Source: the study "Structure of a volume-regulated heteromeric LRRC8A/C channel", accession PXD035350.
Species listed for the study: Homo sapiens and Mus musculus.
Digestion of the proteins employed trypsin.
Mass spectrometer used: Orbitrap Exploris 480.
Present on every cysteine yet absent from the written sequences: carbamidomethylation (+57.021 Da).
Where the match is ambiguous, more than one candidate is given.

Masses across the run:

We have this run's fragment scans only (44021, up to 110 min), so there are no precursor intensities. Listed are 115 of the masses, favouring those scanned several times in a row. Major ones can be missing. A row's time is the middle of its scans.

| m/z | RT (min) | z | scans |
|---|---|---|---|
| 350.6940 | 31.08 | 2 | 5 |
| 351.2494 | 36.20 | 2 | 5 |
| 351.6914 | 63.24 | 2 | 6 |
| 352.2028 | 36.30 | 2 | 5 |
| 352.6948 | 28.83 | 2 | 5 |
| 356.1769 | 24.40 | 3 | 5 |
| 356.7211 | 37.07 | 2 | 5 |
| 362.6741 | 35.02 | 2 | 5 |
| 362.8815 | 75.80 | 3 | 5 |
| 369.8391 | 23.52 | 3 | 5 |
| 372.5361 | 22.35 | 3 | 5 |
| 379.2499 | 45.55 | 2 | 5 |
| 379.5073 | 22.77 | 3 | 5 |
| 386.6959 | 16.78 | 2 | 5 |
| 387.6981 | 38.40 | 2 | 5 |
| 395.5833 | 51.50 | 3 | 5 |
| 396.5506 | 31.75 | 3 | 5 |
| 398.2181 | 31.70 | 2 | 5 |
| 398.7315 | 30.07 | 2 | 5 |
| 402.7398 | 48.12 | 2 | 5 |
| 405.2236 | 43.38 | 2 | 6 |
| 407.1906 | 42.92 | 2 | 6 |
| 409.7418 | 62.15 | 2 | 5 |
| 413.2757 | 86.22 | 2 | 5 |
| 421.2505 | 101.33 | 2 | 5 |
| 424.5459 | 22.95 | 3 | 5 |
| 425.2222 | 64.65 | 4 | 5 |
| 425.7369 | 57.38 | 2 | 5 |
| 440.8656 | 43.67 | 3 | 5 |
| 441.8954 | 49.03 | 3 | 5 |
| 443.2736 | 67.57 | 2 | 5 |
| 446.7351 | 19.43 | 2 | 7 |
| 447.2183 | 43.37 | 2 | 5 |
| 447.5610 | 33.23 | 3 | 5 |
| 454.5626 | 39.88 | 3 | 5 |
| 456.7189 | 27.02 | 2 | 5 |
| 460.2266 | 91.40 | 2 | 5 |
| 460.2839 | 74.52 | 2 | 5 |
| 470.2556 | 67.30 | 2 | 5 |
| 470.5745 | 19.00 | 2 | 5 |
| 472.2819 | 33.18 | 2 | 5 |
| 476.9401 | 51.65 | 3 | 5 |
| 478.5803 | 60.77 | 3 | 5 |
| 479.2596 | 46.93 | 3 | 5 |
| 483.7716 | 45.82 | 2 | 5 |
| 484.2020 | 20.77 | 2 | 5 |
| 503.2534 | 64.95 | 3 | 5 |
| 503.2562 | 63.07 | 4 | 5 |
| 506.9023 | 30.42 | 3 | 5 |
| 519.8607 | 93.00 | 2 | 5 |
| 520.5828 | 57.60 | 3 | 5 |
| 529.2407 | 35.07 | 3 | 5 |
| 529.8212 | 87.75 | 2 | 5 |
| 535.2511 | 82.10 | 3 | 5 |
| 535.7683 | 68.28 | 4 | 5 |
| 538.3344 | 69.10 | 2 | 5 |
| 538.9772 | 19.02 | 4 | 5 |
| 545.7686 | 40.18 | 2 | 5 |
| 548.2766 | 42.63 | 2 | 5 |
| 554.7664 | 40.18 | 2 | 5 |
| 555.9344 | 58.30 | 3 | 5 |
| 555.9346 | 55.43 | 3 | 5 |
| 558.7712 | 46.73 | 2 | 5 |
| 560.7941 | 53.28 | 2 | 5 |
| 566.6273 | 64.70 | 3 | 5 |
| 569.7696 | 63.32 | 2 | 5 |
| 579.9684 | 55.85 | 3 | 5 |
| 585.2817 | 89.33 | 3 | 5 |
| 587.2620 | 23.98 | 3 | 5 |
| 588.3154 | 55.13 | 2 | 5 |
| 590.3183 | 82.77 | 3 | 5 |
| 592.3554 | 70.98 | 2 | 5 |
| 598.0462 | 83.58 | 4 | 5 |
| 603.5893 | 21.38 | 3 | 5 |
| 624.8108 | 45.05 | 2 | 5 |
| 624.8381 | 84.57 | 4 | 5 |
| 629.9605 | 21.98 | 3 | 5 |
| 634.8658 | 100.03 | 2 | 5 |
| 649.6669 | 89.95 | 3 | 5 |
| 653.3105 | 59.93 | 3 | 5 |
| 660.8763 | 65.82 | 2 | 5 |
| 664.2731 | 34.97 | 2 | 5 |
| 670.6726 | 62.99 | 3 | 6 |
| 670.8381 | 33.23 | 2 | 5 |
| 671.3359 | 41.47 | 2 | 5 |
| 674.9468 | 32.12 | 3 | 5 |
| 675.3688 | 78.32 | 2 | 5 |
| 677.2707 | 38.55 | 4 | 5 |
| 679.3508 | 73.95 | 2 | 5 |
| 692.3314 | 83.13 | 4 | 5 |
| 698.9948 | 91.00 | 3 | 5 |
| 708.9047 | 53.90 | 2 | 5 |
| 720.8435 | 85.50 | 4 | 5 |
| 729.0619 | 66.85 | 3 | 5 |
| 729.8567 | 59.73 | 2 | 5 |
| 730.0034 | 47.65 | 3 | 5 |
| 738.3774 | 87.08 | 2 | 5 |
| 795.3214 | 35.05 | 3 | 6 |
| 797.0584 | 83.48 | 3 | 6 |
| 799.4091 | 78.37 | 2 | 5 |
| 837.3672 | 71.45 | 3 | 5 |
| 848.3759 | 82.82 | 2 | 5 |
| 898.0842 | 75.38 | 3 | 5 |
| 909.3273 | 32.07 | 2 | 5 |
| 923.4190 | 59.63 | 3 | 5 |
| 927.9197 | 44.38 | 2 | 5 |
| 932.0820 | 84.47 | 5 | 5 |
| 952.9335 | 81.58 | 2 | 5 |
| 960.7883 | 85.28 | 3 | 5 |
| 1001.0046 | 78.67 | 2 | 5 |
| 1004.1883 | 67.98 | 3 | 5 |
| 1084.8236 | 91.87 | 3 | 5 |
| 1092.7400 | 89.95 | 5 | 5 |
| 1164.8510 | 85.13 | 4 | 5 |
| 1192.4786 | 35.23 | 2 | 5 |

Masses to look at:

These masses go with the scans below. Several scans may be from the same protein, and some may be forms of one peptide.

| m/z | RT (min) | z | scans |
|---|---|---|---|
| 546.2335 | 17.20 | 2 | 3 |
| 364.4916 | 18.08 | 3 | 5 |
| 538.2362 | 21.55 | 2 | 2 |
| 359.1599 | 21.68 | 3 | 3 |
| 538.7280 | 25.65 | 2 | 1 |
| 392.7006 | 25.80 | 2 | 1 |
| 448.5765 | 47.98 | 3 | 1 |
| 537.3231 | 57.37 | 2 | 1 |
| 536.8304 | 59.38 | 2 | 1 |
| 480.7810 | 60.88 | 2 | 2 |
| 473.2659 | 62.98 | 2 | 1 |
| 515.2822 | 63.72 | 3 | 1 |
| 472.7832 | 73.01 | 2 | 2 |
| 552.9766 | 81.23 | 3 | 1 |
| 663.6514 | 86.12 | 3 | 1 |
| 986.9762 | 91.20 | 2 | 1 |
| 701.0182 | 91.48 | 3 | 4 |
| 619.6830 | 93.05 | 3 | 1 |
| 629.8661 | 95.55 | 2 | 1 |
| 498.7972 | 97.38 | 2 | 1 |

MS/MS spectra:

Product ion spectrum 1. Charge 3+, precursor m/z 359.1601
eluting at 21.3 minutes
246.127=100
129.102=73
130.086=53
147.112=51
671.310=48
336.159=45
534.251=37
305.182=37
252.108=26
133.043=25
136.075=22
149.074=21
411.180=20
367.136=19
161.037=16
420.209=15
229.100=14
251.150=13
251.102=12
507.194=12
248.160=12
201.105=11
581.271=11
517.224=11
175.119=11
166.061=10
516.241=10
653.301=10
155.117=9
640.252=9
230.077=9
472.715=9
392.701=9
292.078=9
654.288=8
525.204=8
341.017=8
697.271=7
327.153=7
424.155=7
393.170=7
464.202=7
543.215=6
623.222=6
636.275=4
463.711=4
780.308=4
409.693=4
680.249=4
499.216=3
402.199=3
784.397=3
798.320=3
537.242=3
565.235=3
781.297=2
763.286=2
Putative IDs:
* MCIHNDGTK: 99%
From: Volume-regulated anion channel subunit LRRC8C (LRRC8C, Q8TDW0)
Marked peaks: 129.102 y1-H2O+, 130.086 y1-NH3+, 147.112 y1+, 671.310 y6+, 336.159 y6++, 534.251 y5+, 305.182 y3+, 252.108 int. HN, 133.043 imm(C(cam)), 411.180 int. CIH, 367.136 int. HND, 420.209 y4+, 251.150 int. IH, 248.160 y2+, 517.224 y5-NH3+, 516.241 y5-H2O+, 653.301 y6-H2O+, 230.077 int. ND, 472.715 y8++, 392.701 y7++, 292.078 b2+, 654.288 y6-NH3+, 327.153 y6-H2O++, 424.155 int. HNDG, 464.202 y8-NH3++, 463.711 y8-H2O++, 402.199 y4-H2O+, 784.397 y7+

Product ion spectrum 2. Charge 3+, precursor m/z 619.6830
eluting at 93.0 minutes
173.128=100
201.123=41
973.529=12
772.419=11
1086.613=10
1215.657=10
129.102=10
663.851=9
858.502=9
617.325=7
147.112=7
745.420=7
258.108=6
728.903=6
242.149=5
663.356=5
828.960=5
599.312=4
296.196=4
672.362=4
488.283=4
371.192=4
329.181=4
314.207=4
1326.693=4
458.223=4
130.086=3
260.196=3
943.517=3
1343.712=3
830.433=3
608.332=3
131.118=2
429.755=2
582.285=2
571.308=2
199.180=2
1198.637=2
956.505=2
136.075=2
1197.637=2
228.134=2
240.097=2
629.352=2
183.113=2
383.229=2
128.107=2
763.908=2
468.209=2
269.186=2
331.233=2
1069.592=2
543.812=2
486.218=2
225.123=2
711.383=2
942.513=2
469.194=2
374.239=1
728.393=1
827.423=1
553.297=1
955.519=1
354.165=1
Putative IDs:
* SLLSLQELDLKENNLK: 99%
From: Volume-regulated anion channel subunit LRRC8C (LRRC8C, Q8TDW0)
Marked peaks: 173.128 a2+, 201.123 b2+, 973.529 y8+, 772.419 y13++, 1086.613 y9+, 1215.657 y10+, 129.102 y1-H2O+, 663.851 y11-NH3++, 858.502 y7+, 617.325 y5+, 147.112 y1+, 745.420 y6+, 258.108 int. QE, 728.903 y12++, 242.149 int. LQ, 663.356 y11-H2O++, 828.960 y14++, 599.312 y5-H2O+, 296.196 b3-H2O+, 672.362 y11++, 488.283 y4+, 371.192 int. LQE, 329.181 int. SLQ, 314.207 b3+, 1326.693 y11-NH3+, 458.223 int. SLQE, 130.086 y1-NH3+, 260.196 y2+, 1343.712 y11+, 608.332 y10++, 429.755 y7++, 1198.637 y10-NH3+, 956.505 y8-NH3+, 1197.637 y10-H2O+, 228.134 int. NL, 240.097 int. QE-H2O, 183.113 b2-H2O+, 383.229 b4-H2O+, 763.908 y13-NH3++, 1069.592 y9-NH3+, 543.812 y9++, 486.218 int. QELD, 374.239 y3+, 728.393 y6-NH3+, 955.519 y8-H2O+

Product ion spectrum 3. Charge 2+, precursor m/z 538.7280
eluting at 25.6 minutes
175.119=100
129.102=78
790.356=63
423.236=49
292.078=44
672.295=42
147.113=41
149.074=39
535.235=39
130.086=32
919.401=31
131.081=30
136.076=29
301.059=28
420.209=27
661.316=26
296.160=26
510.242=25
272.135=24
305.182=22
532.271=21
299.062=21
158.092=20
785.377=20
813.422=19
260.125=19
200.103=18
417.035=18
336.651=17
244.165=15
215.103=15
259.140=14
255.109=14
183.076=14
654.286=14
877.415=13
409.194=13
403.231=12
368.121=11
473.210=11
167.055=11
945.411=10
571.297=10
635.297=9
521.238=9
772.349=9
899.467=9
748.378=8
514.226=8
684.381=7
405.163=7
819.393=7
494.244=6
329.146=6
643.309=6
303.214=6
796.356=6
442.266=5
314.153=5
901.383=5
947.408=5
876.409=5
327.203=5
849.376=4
Relative to scan 1, the neutral mass is about 0.98 Da heavier. Shared peaks include that scan's b2+, y1+, y3+ and y4+. Shifted by that mass, divided by the ion's charge: that scan's y5+ to 535.235, y6+ to 672.295, y6++ to 336.651, y7+ to 785.377, y8++ to 473.210.
Putative IDs:
* MCIHN(deam)DGTK: 99%
From: Volume-regulated anion channel subunit LRRC8C (LRRC8C, Q8TDW0)
Marked peaks: 129.102 y1-H2O+, 292.078 b2+, 672.295 y6+, 147.113 y1+, 535.235 y5+, 130.086 y1-NH3+, 420.209 y4+, 305.182 y3+, 785.377 y7+, 336.651 y6++, 654.286 y6-H2O+, 368.121 int. HN(deam)D, 473.210 y8++, 945.411 y8+, 405.163 b3+

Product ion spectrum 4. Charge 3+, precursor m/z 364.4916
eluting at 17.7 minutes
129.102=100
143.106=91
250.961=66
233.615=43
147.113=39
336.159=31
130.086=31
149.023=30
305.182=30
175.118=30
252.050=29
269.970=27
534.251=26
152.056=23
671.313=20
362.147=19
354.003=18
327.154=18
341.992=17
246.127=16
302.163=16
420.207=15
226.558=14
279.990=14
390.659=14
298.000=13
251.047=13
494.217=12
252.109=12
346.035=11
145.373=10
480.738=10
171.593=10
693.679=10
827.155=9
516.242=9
Relative to scan 1, this peptide measures about 15.99 Da heavier. Recurring here: scan 1's y1+, y3+, y4+, y5+, y6+ and y6++.
Putative IDs:
* M(ox)CIHNDGTK: 99%
From: Volume-regulated anion channel subunit LRRC8C (LRRC8C, Q8TDW0)
Marked peaks: 129.102 y1-H2O+, 147.113 y1+, 336.159 y6++, 130.086 y1-NH3+, 305.182 y3+, 534.251 y5+, 671.313 y6+, 327.154 y6-H2O++, 420.207 y4+, 494.217 b4-CH4SO+, 516.242 y5-H2O+

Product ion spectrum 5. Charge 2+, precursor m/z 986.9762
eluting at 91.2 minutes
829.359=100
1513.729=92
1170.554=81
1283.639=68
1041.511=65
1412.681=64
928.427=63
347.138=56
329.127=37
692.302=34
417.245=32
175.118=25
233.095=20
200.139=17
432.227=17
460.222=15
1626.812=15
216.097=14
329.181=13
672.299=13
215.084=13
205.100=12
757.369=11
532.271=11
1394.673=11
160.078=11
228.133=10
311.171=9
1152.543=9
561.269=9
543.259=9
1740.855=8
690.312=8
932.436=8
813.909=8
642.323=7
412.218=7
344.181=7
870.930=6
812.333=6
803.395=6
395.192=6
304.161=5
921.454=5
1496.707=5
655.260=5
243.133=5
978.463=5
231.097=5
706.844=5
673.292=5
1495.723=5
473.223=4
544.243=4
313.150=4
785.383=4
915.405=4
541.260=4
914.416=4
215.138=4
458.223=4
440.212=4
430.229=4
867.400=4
Putative IDs:
* MTNLTELELVHCDLER: 99%
From: Volume-regulated anion channel subunit LRRC8C (LRRC8C, Q8TDW0)
Marked peaks: 829.359 y6+, 1513.729 y12+, 1170.554 y9+, 1283.639 y10+, 1041.511 y8+, 1412.681 y11+, 928.427 y7+, 347.138 b3+, 329.127 b3-H2O+, 692.302 y5+, 417.245 y3+, 175.118 y1+, 233.095 b2+, 200.139 int. NL-CO, 432.227 a4+, 460.222 b4+, 1626.812 y13+, 216.097 int. TN, 329.181 int. TNL, 672.299 b6-H2O+, 215.084 b2-H2O+, 205.100 a2+, 757.369 y12++, 532.271 y4+, 1394.673 y11-H2O+, 228.133 int. NL, 311.171 int. TNL-H2O, 1152.543 y9-H2O+, 561.269 b5+, 543.259 b5-H2O+, 1740.855 y14+, 690.312 b6+, 932.436 b8+, 813.909 y13++, 642.323 y10++, 344.181 int. LTE, 870.930 y14++, 812.333 y6-NH3+, 803.395 b7+, 304.161 y2+, 921.454 y15++, 1496.707 y12-NH3+, 243.133 int. EL, 978.463 p-NH3++, 231.097 int. TE, 706.844 y11++, 1495.723 y12-H2O+, 473.223 int. TELE, 544.243 b5-NH3+, 785.383 b7-H2O+, 915.405 b8-NH3+, 215.138 int. LT, 458.223 int. NLTE, 430.229 int. TNLT

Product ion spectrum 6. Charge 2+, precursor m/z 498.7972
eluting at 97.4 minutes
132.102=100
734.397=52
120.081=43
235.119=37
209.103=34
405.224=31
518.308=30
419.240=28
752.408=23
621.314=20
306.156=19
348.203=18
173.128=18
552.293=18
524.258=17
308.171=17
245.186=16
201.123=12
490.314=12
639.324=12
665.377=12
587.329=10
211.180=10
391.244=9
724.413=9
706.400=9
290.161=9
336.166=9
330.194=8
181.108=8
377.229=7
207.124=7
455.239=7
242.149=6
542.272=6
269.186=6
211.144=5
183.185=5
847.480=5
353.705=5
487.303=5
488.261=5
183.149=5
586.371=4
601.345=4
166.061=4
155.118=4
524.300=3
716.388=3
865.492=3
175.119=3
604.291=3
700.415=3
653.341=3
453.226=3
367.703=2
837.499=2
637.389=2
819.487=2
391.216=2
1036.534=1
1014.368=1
Putative IDs:
* IPHAVFSLL: 99%
From: Volume-regulated anion channel subunit LRRC8C (LRRC8C, Q8TDW0)
Marked peaks: 132.102 y1+, 734.397 b7-H2O+, 120.081 imm(F), 235.119 int. PH, 209.103 int. HA, 405.224 int. PHAV, 518.308 b5+, 419.240 b4+, 752.408 b7+, 306.156 int. PHA, 348.203 b3+, 173.128 int. SL-CO, 552.293 int. PHAVF, 308.171 int. HAV, 245.186 y2+, 201.123 int. SL, 490.314 a5+, 639.324 int. PHAVFS, 665.377 b6+, 391.244 a4+, 724.413 a7+, 330.194 b3-H2O+, 181.108 int. HA-CO, 207.124 int. PH-CO, 455.239 int. HAVF, 211.144 b2+, 847.480 b8-H2O+, 183.149 a2+, 865.492 b8+, 367.703 b7-H2O++, 837.499 a8+

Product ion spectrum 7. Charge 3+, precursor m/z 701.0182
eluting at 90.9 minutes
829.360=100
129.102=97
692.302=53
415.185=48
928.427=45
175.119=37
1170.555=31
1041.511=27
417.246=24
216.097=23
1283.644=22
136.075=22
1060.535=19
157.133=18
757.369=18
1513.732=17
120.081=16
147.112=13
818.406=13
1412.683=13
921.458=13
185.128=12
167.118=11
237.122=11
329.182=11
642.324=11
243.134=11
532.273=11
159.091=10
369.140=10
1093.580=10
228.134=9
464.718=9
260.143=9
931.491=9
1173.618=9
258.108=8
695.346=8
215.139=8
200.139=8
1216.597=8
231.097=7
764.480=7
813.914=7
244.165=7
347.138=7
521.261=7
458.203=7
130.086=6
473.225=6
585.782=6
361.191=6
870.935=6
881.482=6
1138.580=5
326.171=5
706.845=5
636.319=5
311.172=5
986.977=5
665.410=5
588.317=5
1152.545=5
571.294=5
Compared with scan 5, the neutral mass is about 128.09 Da heavier. Shared peaks include that scan's y10++, y11+, y11++, y12+, y12++, y13++, y14++ and y15++. Shifted by that mass: that scan's b2+ to 361.191 (b3+ here), b4+ to 588.317 (b5+ here), b6+ to 818.406 (b7+ here), b7+ to 931.491 (b8+ here), b8+ to 1060.535 (b9+ here).
Putative IDs:
* KMTNLTELELVHCDLER: 99%
From: Volume-regulated anion channel subunit LRRC8C (LRRC8C, Q8TDW0)
Marked peaks: 829.360 y6+, 692.302 y5+, 415.185 y6++, 928.427 y7+, 175.119 y1+, 1170.555 y9+, 1041.511 y8+, 417.246 y3+, 216.097 int. TN, 1283.644 y10+, 1060.535 b9+, 757.369 y12++, 1513.732 y12+, 818.406 b7+, 1412.683 y11+, 921.458 y15++, 329.182 int. TNL, 642.324 y10++, 243.134 int. EL, 532.273 y4+, 228.134 int. NL, 464.718 y7++, 260.143 b2+, 931.491 b8+, 1173.618 b10+, 695.346 p-NH3+++, 215.139 int. LT, 200.139 int. NL-CO, 231.097 int. TE, 813.914 y13++, 347.138 int. MTN, 521.261 y8++, 458.203 b4-NH3+, 473.225 int. TELE, 585.782 y9++, 361.191 b3+, 870.935 y14++, 706.845 y11++, 311.172 int. TNL-H2O, 986.977 y16++, 588.317 b5+, 1152.545 y9-H2O+, 571.294 b5-NH3+

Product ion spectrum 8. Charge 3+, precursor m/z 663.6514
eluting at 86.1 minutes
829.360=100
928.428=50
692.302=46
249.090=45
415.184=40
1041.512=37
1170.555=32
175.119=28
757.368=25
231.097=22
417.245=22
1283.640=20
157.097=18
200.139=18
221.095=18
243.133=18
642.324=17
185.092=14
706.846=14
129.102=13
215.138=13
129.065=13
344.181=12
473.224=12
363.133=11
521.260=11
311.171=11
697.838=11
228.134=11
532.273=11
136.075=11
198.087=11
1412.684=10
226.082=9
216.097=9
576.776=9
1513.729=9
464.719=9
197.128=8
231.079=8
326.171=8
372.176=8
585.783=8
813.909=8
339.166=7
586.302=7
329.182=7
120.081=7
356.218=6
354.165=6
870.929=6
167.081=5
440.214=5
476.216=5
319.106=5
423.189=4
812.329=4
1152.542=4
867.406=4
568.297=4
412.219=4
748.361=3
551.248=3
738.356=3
Relative to scan 5, the neutral mass is about 15.99 Da heavier. The peaks in common include that scan's y10+, y10++, y11+, y11++, y12+, y12++, y13++ and y14++. Shifted by that mass: scan 5's b2+ to 249.090, b3+ to 363.133, b4+ to 476.216.
Putative IDs:
* M(ox)TNLTELELVHCDLER: 99%
From: Volume-regulated anion channel subunit LRRC8C (LRRC8C, Q8TDW0)
Marked peaks: 829.360 y6+, 928.428 y7+, 692.302 y5+, 249.090 b2+, 415.184 y6++, 1041.512 y8+, 1170.555 y9+, 175.119 y1+, 757.368 y12++, 231.097 int. TE, 417.245 y3+, 1283.640 y10+, 200.139 int. NL-CO, 221.095 a2+, 243.133 int. EL, 642.324 y10++, 185.092 b2-CH4SO+, 706.846 y11++, 215.138 int. LT, 344.181 int. LTE, 473.224 int. TELE, 363.133 b3+, 521.260 y8++, 311.171 int. TNL-H2O, 697.838 y11-H2O++, 228.134 int. NL, 532.273 y4+, 198.087 int. TN-H2O, 1412.684 y11+, 216.097 int. TN, 576.776 y9-H2O++, 1513.729 y12+, 464.719 y7++, 197.128 int. LT-H2O, 231.079 b2-H2O+, 326.171 int. LTE-H2O, 372.176 int. ELE, 585.783 y9++, 813.909 y13++, 329.182 int. TNL, 356.218 int. LEL, 354.165 int. ELE-H2O, 870.929 y14++, 476.216 b4+, 812.329 y6-NH3+, 1152.542 y9-H2O+, 412.219 b4-CH4SO+, 748.361 y12-H2O++

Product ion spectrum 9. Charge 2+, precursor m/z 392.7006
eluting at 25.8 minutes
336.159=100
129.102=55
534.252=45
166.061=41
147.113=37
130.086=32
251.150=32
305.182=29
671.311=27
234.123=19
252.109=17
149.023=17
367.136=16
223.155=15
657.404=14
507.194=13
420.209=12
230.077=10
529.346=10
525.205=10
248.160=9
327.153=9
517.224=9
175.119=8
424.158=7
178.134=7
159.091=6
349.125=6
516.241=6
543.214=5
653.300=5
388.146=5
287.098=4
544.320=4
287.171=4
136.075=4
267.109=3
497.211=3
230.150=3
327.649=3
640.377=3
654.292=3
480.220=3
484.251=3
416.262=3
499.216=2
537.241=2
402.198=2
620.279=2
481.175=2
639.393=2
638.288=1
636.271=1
Against scan 1, the neutral mass is about 291.07 Da lighter. Shared peaks include scan 1's y1+, y2+, y3+, y4+, y5+, y6+ and y6++.
Putative IDs:
* IHNDGTK: 99%
From: Volume-regulated anion channel subunit LRRC8C (LRRC8C, Q8TDW0) (or a close relative)
Marked peaks: 336.159 y6++, 129.102 y1-H2O+, 534.252 y5+, 147.113 y1+, 130.086 y1-NH3+, 251.150 b2+, 305.182 y3+, 671.311 y6+, 252.109 int. HN, 367.136 int. HND, 223.155 a2+, 420.209 y4+, 230.077 int. ND, 248.160 y2+, 327.153 y6-H2O++, 517.224 y5-NH3+, 424.158 int. HNDG, 516.241 y5-H2O+, 653.300 y6-H2O+, 388.146 int. NDGT, 287.098 int. NDG, 287.171 y3-H2O+, 230.150 y2-H2O+, 327.649 y6-NH3++, 480.220 b4+, 537.241 b5+, 402.198 y4-H2O+, 620.279 b6-H2O+, 638.288 b6+

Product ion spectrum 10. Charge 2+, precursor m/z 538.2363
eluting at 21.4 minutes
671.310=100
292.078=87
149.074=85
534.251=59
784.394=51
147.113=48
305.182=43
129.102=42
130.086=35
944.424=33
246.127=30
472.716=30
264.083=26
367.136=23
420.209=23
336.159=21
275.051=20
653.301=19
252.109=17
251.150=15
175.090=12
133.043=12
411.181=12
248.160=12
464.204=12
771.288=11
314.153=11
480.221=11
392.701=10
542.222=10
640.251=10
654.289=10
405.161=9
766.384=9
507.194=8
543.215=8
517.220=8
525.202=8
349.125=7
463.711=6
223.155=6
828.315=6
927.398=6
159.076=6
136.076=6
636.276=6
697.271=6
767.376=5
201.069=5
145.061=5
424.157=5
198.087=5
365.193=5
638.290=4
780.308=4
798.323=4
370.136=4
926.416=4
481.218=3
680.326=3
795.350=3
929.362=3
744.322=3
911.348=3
Same neutral mass as scan 1, at another charge and at about the same time. Shared peaks include that scan's y3+, y4+, y5+, y6+, y6++, y7+, y7++ and y8++.
Putative IDs:
* MCIHNDGTK: 99%
From: Volume-regulated anion channel subunit LRRC8C (LRRC8C, Q8TDW0)
Marked peaks: 671.310 y6+, 292.078 b2+, 534.251 y5+, 784.394 y7+, 147.113 y1+, 305.182 y3+, 129.102 y1-H2O+, 130.086 y1-NH3+, 944.424 y8+, 472.716 y8++, 264.083 a2+, 367.136 int. HND, 420.209 y4+, 336.159 y6++, 653.301 y6-H2O+, 252.109 int. HN, 251.150 int. IH, 133.043 imm(C(cam)), 411.181 int. CIH, 248.160 y2+, 464.204 y8-NH3++, 771.288 b6+, 480.221 int. IHND, 392.701 y7++, 542.222 b4+, 654.289 y6-NH3+, 405.161 b3+, 766.384 y7-H2O+, 517.220 y5-NH3+, 463.711 y8-H2O++, 223.155 int. IH-CO, 828.315 b7+, 927.398 y8-NH3+, 159.076 int. GT, 424.157 int. HNDG, 365.193 int. IHN, 926.416 y8-H2O+, 929.362 b8+, 911.348 b8-H2O+

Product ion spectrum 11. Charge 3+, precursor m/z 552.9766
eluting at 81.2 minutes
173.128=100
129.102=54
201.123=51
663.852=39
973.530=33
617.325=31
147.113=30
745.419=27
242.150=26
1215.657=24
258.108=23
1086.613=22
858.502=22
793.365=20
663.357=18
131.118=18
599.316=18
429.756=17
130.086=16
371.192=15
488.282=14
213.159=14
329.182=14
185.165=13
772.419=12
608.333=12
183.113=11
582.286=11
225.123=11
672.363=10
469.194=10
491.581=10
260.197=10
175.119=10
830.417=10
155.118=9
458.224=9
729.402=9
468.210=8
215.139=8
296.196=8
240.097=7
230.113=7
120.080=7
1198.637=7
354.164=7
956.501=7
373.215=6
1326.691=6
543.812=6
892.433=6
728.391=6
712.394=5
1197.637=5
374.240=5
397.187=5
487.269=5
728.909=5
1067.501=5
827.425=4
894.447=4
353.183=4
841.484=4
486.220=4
Against scan 2, the neutral mass is about 200.12 Da lighter. The peaks in common include that scan's y8+, y9+, y9++, y10+, y10++, y11++, y12++ and y13++.
Putative IDs:
* LSLQELDLKENNLK: 99%
From: Volume-regulated anion channel subunit LRRC8C (LRRC8C, Q8TDW0)
Marked peaks: 173.128 a2+, 129.102 y1-H2O+, 201.123 b2+, 663.852 y11-NH3++, 973.530 y8+, 617.325 y5+, 147.113 y1+, 745.419 y6+, 242.150 int. LQ, 1215.657 y10+, 258.108 int. QE, 1086.613 y9+, 858.502 y7+, 663.357 y11-H2O++, 599.316 y5-H2O+, 429.756 y7++, 130.086 y1-NH3+, 371.192 int. LQE, 488.282 y4+, 329.182 int. SLQ, 772.419 y13++, 608.333 y10++, 183.113 b2-H2O+, 672.363 y11++, 260.197 y2+, 458.224 int. SLQE, 296.196 b3-H2O+, 240.097 int. QE-H2O, 230.113 int. QE-CO, 1198.637 y10-NH3+, 956.501 y8-NH3+, 373.215 y6++, 1326.691 y11-NH3+, 543.812 y9++, 728.391 y6-NH3+, 1197.637 y10-H2O+, 374.240 y3+, 487.269 y8++, 728.909 y12++, 353.183 int. LQE-H2O, 841.484 y7-NH3+, 486.220 int. QELD

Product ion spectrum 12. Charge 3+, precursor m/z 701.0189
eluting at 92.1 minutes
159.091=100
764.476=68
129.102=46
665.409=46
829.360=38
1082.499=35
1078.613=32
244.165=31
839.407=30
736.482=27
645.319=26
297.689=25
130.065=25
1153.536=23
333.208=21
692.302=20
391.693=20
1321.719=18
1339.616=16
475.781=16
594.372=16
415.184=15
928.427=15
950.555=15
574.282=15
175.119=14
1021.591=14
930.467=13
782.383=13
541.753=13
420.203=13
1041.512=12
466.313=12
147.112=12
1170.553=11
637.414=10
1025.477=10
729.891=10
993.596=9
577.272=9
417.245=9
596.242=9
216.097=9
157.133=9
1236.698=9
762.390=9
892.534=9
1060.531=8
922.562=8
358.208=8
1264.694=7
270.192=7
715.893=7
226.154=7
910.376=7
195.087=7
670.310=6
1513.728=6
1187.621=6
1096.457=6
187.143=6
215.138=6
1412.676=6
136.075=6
Same precursor as scan 7. Shared peaks include that scan's y5+, y6+, y6++, y7+, y8+, y9+, y11+ and y12+.
Putative IDs:
* KMTNLTELELVHCDLER: 99%
From: Volume-regulated anion channel subunit LRRC8C (LRRC8C, Q8TDW0)
Marked peaks: 829.360 y6+, 1153.536 y9-NH3+, 692.302 y5+, 415.184 y6++, 928.427 y7+, 175.119 y1+, 1041.512 y8+, 1170.553 y9+, 577.272 y9-NH3++, 417.245 y3+, 1060.531 b9+, 1513.728 y12+, 1412.676 y11+
Looks chimeric with: RIPVQAVWAGWGHASENPK (3+), giving 147.112 y1+, 244.165 y2+, 270.192 b2+, 358.208 y3+, 466.313 b4+, 574.282 y5+, 594.372 b5+, 645.319 y6+, 665.409 b6+, 764.476 b7+, 950.555 b8+, 1021.591 b9+, 1025.477 y9+, 1078.613 b10+, 1082.499 y10+, 1264.694 b11+, 1321.719 b12+, 1339.616 y12+

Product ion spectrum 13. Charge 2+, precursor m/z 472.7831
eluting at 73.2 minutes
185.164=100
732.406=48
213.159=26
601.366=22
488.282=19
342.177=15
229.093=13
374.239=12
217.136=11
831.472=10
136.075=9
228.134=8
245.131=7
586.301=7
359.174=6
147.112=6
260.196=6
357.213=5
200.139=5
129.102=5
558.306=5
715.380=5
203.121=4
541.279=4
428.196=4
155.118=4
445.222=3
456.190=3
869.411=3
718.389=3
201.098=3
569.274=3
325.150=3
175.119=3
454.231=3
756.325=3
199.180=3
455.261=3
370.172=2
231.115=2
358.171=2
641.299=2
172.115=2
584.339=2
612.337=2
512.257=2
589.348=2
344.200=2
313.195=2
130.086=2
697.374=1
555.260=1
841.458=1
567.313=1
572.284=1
Putative IDs:
* LVMLNNLK: 99%
From: Volume-regulated anion channel subunit LRRC8C (LRRC8C, Q8TDW0)
Marked peaks: 185.164 a2+, 732.406 y6+, 213.159 b2+, 601.366 y5+, 488.282 y4+, 342.177 int. LNN, 229.093 int. NN, 374.239 y3+, 217.136 int. ML-CO, 831.472 y7+, 228.134 int. LN, 245.131 int. ML, 359.174 int. MLN, 147.112 y1+, 260.196 y2+, 357.213 y3-NH3+, 200.139 int. LN-CO, 129.102 y1-H2O+, 715.380 y6-NH3+, 203.121 int. VM-CO, 201.098 int. NN-CO, 455.261 int. LNNL, 231.115 int. VM, 584.339 y5-NH3+, 344.200 b3+, 130.086 y1-NH3+
Looks chimeric with: YGVIILDEAHER (3+), giving 175.119 y1+, 512.257 y4+, 641.299 y5+, 756.325 y6+, 869.411 y7+

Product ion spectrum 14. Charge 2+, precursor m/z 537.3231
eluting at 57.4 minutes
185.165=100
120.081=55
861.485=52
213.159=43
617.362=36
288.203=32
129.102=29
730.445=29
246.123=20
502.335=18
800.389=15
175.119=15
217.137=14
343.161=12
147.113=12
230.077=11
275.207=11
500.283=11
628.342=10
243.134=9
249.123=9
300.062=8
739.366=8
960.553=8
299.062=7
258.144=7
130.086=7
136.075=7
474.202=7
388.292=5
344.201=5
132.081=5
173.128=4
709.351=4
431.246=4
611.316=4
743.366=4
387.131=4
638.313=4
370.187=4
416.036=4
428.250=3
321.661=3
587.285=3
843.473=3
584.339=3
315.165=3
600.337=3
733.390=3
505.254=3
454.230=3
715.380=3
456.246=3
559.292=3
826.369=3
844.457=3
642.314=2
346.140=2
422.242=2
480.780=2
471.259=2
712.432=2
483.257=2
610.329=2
Relative to scan 13, the neutral mass is about 129.08 Da heavier. Shared peaks include that scan's b2+, b3+ and y1+. Moved by the same mass: that scan's y4+ to 617.362 (y5+ here), y5+ to 730.445 (y6+ here), y6+ to 861.485 (y7+ here), y7+ to 960.553 (y8+ here).
Putative IDs:
* LVMLN(deam)NLKK: 98%
From: Volume-regulated anion channel subunit LRRC8C (LRRC8C, Q8TDW0)
Marked peaks: 185.165 a2+, 861.485 y7+, 213.159 b2+, 617.362 y5+, 129.102 y1-H2O+, 730.445 y6+, 502.335 y4+, 343.161 int. LN(deam)N, 147.113 y1+, 230.077 int. N(deam)N, 275.207 y2+, 960.553 y8+, 130.086 y1-NH3+, 474.202 int. MLN(deam)N, 388.292 y3+, 344.201 b3+, 431.246 y7++, 600.337 y5-NH3+, 456.246 int. LN(deam)NL, 844.457 y7-NH3+, 480.780 y8++, 471.259 int. N(deam)NLK

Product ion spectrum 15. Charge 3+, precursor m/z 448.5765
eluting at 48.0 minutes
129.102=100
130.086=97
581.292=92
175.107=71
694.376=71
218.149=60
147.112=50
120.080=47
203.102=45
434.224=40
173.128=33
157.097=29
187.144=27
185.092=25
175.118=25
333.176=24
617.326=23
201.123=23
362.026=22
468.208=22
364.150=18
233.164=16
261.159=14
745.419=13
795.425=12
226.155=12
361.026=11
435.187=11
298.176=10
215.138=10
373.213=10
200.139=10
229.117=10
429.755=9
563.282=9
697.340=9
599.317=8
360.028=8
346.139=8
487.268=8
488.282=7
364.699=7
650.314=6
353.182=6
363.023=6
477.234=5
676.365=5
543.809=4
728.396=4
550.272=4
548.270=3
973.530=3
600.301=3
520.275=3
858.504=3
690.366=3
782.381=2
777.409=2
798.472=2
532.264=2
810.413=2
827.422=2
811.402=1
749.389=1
Compared with scan 11, this peptide measures about 313.20 Da lighter. The peaks in common include scan 11's y5+, y6+, y6++, y7+, y7++, y8+, y8++ and y9++.
Putative IDs:
* QELDLKENNLK: 99%
From: Volume-regulated anion channel subunit LRRC8C (LRRC8C, Q8TDW0)
Marked peaks: 129.102 y1-H2O+, 130.086 y1-NH3+, 581.292 b5-H2O+, 147.112 y1+, 617.326 y5+, 468.208 b4-H2O+, 745.419 y6+, 373.213 y6++, 429.755 y7++, 487.268 y8++, 488.282 y4+, 364.699 y6-NH3++, 353.182 b3-H2O+, 477.234 b8-NH3++, 543.809 y9++, 728.396 y6-NH3+, 973.530 y8+, 600.301 y5-NH3+, 858.504 y7+

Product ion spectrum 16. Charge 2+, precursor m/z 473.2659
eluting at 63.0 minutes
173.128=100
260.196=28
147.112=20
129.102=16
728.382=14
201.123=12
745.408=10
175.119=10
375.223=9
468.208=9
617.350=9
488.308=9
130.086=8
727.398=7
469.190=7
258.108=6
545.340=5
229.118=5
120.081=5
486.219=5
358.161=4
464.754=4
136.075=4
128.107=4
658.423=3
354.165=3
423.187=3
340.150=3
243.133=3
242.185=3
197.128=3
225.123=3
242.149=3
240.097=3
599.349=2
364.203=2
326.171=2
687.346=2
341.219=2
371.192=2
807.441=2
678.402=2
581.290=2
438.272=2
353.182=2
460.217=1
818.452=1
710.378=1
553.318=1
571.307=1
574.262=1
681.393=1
Against scan 11, the neutral mass is about 711.39 Da lighter. Shared peaks include that scan's y1+ and y2+. Shifted by that mass: scan 11's y9+ to 375.223 (y3+ here).
Putative IDs:
* SLQELDLK: 99%
From: Volume-regulated anion channel subunit LRRC8C (LRRC8C, Q8TDW0)
Marked peaks: 173.128 a2+, 260.196 y2+, 147.112 y1+, 129.102 y1-H2O+, 728.382 y6-NH3+, 201.123 b2+, 745.408 y6+, 375.223 y3+, 617.350 y5+, 488.308 y4+, 130.086 y1-NH3+, 727.398 y6-H2O+, 258.108 int. QE, 229.118 int. LD, 486.219 int. QELD, 358.161 int. ELD, 464.754 p-NH3++, 340.150 int. ELD-H2O, 243.133 int. EL, 242.185 y2-H2O+, 225.123 int. EL-H2O, 242.149 int. LQ, 240.097 int. QE-H2O, 364.203 y6-H2O++, 371.192 int. LQE, 353.182 int. LQE-H2O, 571.307 b5+

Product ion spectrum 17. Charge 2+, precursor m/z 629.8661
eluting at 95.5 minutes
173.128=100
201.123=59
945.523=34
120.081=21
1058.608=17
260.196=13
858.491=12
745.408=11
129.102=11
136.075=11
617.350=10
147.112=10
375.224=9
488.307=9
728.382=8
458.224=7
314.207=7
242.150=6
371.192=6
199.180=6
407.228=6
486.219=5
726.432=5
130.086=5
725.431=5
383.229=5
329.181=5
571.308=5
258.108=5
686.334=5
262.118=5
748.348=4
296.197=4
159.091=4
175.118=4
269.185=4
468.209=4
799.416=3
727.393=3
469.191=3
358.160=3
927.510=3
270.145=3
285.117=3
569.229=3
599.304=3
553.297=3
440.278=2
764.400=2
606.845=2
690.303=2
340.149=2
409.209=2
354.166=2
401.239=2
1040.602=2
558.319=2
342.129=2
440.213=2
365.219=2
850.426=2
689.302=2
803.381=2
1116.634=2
Compared with scan 16, the neutral mass is about 313.20 Da heavier. Shared peaks include scan 16's b2+, y1+, y2+, y3+, y4+, y5+ and y6+.
Putative IDs:
* SLLSLQELDLK: 99%
From: Volume-regulated anion channel subunit LRRC8C (LRRC8C, Q8TDW0)
Marked peaks: 173.128 a2+, 201.123 b2+, 945.523 y8+, 1058.608 y9+, 260.196 y2+, 858.491 y7+, 745.408 y6+, 129.102 y1-H2O+, 617.350 y5+, 147.112 y1+, 375.224 y3+, 488.307 y4+, 728.382 y6-NH3+, 458.224 int. SLQE, 314.207 b3+, 242.150 int. LQ, 371.192 int. LQE, 486.219 int. QELD, 130.086 y1-NH3+, 383.229 b4-H2O+, 329.181 int. SLQ, 258.108 int. QE, 296.197 b3-H2O+, 727.393 y6-H2O+, 358.160 int. ELD, 927.510 y8-H2O+, 340.149 int. ELD-H2O, 401.239 b4+, 1040.602 y9-H2O+

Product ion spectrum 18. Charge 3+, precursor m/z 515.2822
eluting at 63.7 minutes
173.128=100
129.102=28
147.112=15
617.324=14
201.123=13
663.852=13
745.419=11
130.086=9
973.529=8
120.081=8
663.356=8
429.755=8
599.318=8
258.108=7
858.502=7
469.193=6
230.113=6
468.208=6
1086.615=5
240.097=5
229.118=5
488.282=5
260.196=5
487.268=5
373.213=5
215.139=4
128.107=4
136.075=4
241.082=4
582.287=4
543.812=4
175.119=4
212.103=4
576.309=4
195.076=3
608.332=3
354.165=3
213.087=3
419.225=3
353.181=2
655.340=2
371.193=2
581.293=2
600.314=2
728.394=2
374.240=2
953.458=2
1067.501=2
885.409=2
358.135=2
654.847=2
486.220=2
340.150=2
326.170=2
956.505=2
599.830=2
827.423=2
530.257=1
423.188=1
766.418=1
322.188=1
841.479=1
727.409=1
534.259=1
Relative to scan 11, the neutral mass is about 113.08 Da lighter. Shared peaks include that scan's y6++, y7+, y7++, y8+, y8++, y9+, y9++ and y10++.
Putative IDs:
* SLQELDLKENNLK: 99%
From: Volume-regulated anion channel subunit LRRC8C (LRRC8C, Q8TDW0)
Marked peaks: 173.128 a2+, 129.102 y1-H2O+, 147.112 y1+, 617.324 y5+, 201.123 b2+, 663.852 y11-NH3++, 745.419 y6+, 130.086 y1-NH3+, 973.529 y8+, 663.356 y11-H2O++, 429.755 y7++, 599.318 y5-H2O+, 258.108 int. QE, 858.502 y7+, 230.113 int. QE-CO, 1086.615 y9+, 240.097 int. QE-H2O, 229.118 int. LD, 488.282 y4+, 260.196 y2+, 487.268 y8++, 373.213 y6++, 543.812 y9++, 608.332 y10++, 353.181 int. LQE-H2O, 371.193 int. LQE, 728.394 y6-NH3+, 374.240 y3+, 358.135 int. ENN, 486.220 int. QELD, 956.505 y8-NH3+, 841.479 y7-NH3+, 727.409 y6-H2O+

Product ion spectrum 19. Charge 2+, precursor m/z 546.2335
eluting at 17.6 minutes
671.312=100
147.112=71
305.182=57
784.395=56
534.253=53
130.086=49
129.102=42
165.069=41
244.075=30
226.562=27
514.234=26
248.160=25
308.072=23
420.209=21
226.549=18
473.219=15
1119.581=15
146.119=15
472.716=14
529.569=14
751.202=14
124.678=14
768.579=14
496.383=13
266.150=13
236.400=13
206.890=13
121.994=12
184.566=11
The same neutral mass as scan 4, in a different charge state and at about the same time. The peaks in common include scan 4's y1+, y3+, y4+, y5+ and y6+.
Putative IDs:
* M(ox)CIHNDGTK: 99%
From: Volume-regulated anion channel subunit LRRC8C (LRRC8C, Q8TDW0)
Marked peaks: 671.312 y6+, 147.112 y1+, 305.182 y3+, 784.395 y7+, 534.253 y5+, 130.086 y1-NH3+, 129.102 y1-H2O+, 244.075 b2-CH4SO+, 514.234 p-CH4SO++, 248.160 y2+, 308.072 b2+, 420.209 y4+, 473.219 y8++ isotope, 472.716 y8++

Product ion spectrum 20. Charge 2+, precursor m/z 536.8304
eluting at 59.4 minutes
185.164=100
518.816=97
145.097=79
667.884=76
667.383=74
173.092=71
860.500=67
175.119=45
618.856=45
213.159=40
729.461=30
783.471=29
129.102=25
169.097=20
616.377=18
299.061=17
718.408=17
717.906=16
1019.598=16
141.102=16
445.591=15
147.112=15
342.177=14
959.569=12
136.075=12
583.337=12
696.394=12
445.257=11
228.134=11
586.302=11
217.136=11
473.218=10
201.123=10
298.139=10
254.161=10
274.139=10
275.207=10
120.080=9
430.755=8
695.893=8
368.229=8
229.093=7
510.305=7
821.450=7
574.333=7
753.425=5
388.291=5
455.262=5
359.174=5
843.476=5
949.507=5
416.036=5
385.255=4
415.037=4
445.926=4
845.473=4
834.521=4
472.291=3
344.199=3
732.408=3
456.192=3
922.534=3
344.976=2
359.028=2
Compared with scan 14, the neutral mass is about 0.99 Da lighter. Shared peaks include that scan's b2+, b3+, y1+, y2+ and y3+. Moved by the same mass, divided by the ion's charge: scan 14's y5+ to 616.377, y6+ to 729.461, y7+ to 860.500, y7++ to 430.755, y8+ to 959.569.
Putative IDs:
* LVMLNNLKK: 99%
From: Volume-regulated anion channel subunit LRRC8C (LRRC8C, Q8TDW0)
Marked peaks: 185.164 a2+, 860.500 y7+, 213.159 b2+, 729.461 y6+, 129.102 y1-H2O+, 616.377 y5+, 147.112 y1+, 342.177 int. LNN, 959.569 y8+, 473.218 int. MLNN, 275.207 y2+, 430.755 y7++, 388.291 y3+, 455.262 b8-NH3++, 359.174 int. MLN, 843.476 y7-NH3+, 344.199 b3+

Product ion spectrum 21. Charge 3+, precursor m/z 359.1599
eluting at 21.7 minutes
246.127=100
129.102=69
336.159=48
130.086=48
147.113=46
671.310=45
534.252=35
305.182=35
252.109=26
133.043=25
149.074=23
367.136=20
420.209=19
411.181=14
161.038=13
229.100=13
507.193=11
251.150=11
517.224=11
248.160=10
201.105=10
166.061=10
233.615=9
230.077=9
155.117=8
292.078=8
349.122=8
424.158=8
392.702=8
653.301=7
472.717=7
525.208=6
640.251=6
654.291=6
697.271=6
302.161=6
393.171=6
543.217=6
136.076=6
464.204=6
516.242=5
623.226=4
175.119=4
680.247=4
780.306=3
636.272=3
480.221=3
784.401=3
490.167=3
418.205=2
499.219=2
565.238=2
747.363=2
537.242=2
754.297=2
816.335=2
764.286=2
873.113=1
Same neutral mass as scan 10, in a different charge state and at about the same time. Recurring here: scan 10's y3+, y4+, y5+, y6+, y6++, y7+, y7++ and y8++.
Putative IDs:
* MCIHNDGTK: 99%
From: Volume-regulated anion channel subunit LRRC8C (LRRC8C, Q8TDW0)
Marked peaks: 129.102 y1-H2O+, 336.159 y6++, 130.086 y1-NH3+, 147.113 y1+, 671.310 y6+, 534.252 y5+, 305.182 y3+, 252.109 int. HN, 133.043 imm(C(cam)), 367.136 int. HND, 420.209 y4+, 411.181 int. CIH, 251.150 int. IH, 517.224 y5-NH3+, 248.160 y2+, 230.077 int. ND, 292.078 b2+, 424.158 int. HNDG, 392.702 y7++, 653.301 y6-H2O+, 472.717 y8++, 654.291 y6-NH3+, 464.204 y8-NH3++, 516.242 y5-H2O+, 480.221 int. IHND, 784.401 y7+

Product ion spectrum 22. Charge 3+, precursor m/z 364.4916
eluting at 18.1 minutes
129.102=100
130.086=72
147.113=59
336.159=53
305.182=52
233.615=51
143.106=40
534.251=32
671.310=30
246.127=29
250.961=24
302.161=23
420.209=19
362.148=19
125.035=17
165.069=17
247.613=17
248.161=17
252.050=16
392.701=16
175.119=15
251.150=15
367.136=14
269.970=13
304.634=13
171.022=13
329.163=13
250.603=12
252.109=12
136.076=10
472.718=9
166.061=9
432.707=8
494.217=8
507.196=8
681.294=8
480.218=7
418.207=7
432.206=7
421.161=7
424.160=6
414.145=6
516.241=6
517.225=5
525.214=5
Same precursor as scan 4 and at about the same time. Recurring here: scan 4's y1+, y3+, y4+, y5+, y6+ and y6++.
Putative IDs:
* M(ox)CIHNDGTK: 99%
From: Volume-regulated anion channel subunit LRRC8C (LRRC8C, Q8TDW0)
Marked peaks: 129.102 y1-H2O+, 130.086 y1-NH3+, 147.113 y1+, 336.159 y6++, 305.182 y3+, 534.251 y5+, 671.310 y6+, 420.209 y4+, 248.161 y2+, 392.701 y7++, 251.150 int. IH, 367.136 int. HND, 252.109 int. HN, 472.718 y8++, 494.217 b4-CH4SO+, 480.218 int. IHND, 421.161 b3+, 424.160 int. HNDG, 414.145 b7-NH3++, 516.241 y5-H2O+, 517.225 y5-NH3+

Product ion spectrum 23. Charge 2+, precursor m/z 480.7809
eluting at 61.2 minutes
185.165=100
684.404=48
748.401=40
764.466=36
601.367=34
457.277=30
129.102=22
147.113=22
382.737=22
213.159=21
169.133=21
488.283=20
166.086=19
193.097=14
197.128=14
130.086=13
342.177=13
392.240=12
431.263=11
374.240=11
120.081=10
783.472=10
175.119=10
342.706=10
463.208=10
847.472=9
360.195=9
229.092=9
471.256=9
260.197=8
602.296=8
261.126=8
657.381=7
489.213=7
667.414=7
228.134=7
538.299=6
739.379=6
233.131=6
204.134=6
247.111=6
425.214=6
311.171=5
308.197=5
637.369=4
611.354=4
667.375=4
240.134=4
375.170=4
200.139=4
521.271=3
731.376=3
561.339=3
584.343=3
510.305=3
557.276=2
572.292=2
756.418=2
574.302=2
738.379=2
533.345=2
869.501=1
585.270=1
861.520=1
Against scan 13, this peptide measures about 16.00 Da heavier. Recurring here: scan 13's b2+, y1+, y2+, y3+, y4+ and y5+. Moved by the same mass: that scan's b3+ to 360.195, y6+ to 748.401, y7+ to 847.472.
Putative IDs:
* LVM(ox)LNNLK: 99%
From: Volume-regulated anion channel subunit LRRC8C (LRRC8C, Q8TDW0)
Marked peaks: 185.165 a2+, 684.404 y6-CH4SO+, 748.401 y6+, 601.367 y5+, 129.102 y1-H2O+, 147.113 y1+, 213.159 b2+, 488.283 y4+, 130.086 y1-NH3+, 342.177 int. LNN, 374.240 y3+, 783.472 y7-CH4SO+, 847.472 y7+, 360.195 b3+, 471.256 y4-NH3+, 260.197 y2+, 489.213 int. M(ox)LNN, 637.369 b6-CH4SO+, 375.170 int. M(ox)LN, 731.376 y6-NH3+, 584.343 y5-NH3+
Looks chimeric with: VPPPIPGVGK (2+), giving 197.128 b2+, 204.134 y2+, 457.277 y5+, 667.414 y7+, 764.466 y8+, 861.520 y9+

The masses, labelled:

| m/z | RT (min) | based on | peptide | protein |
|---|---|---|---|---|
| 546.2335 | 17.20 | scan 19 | M(ox)CIHNDGTK | LRRC8C |
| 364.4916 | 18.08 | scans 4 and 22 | M(ox)CIHNDGTK | LRRC8C |
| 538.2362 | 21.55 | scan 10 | MCIHNDGTK | LRRC8C |
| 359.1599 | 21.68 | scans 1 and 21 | MCIHNDGTK | LRRC8C |
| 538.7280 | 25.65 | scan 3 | MCIHN(deam)DGTK | LRRC8C |
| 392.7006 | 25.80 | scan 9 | IHNDGTK | LRRC8C (or a close relative) |
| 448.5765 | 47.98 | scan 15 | QELDLKENNLK | LRRC8C |
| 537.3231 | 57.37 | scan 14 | LVMLN(deam)NLKK | LRRC8C |
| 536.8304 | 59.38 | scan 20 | LVMLNNLKK | LRRC8C |
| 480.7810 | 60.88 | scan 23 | LVM(ox)LNNLK | LRRC8C |
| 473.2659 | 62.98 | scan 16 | SLQELDLK | LRRC8C |
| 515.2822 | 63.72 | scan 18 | SLQELDLKENNLK | LRRC8C |
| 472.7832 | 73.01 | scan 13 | LVMLNNLK | LRRC8C |
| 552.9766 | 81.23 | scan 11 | LSLQELDLKENNLK | LRRC8C |
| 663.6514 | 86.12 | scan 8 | M(ox)TNLTELELVHCDLER | LRRC8C |
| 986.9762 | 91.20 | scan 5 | MTNLTELELVHCDLER | LRRC8C |
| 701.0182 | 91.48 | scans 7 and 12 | KMTNLTELELVHCDLER | LRRC8C |
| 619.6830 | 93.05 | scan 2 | SLLSLQELDLKENNLK | LRRC8C |
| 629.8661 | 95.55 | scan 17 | SLLSLQELDLK | LRRC8C |
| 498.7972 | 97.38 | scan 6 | IPHAVFSLL | LRRC8C |

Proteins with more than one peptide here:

- Scans 1, 2, 3, 4, 5, 6, 7, 8, 9, 10, 11, 12, 13, 14, 15, 16, 17, 18, 19, 20, 21, 22 and 23: 13 peptides of Volume-regulated anion channel subunit LRRC8C (LRRC8C, Q8TDW0). These scans cover residues 570-625 of its 803 residues. 1 of the peptides could also come from a close relative.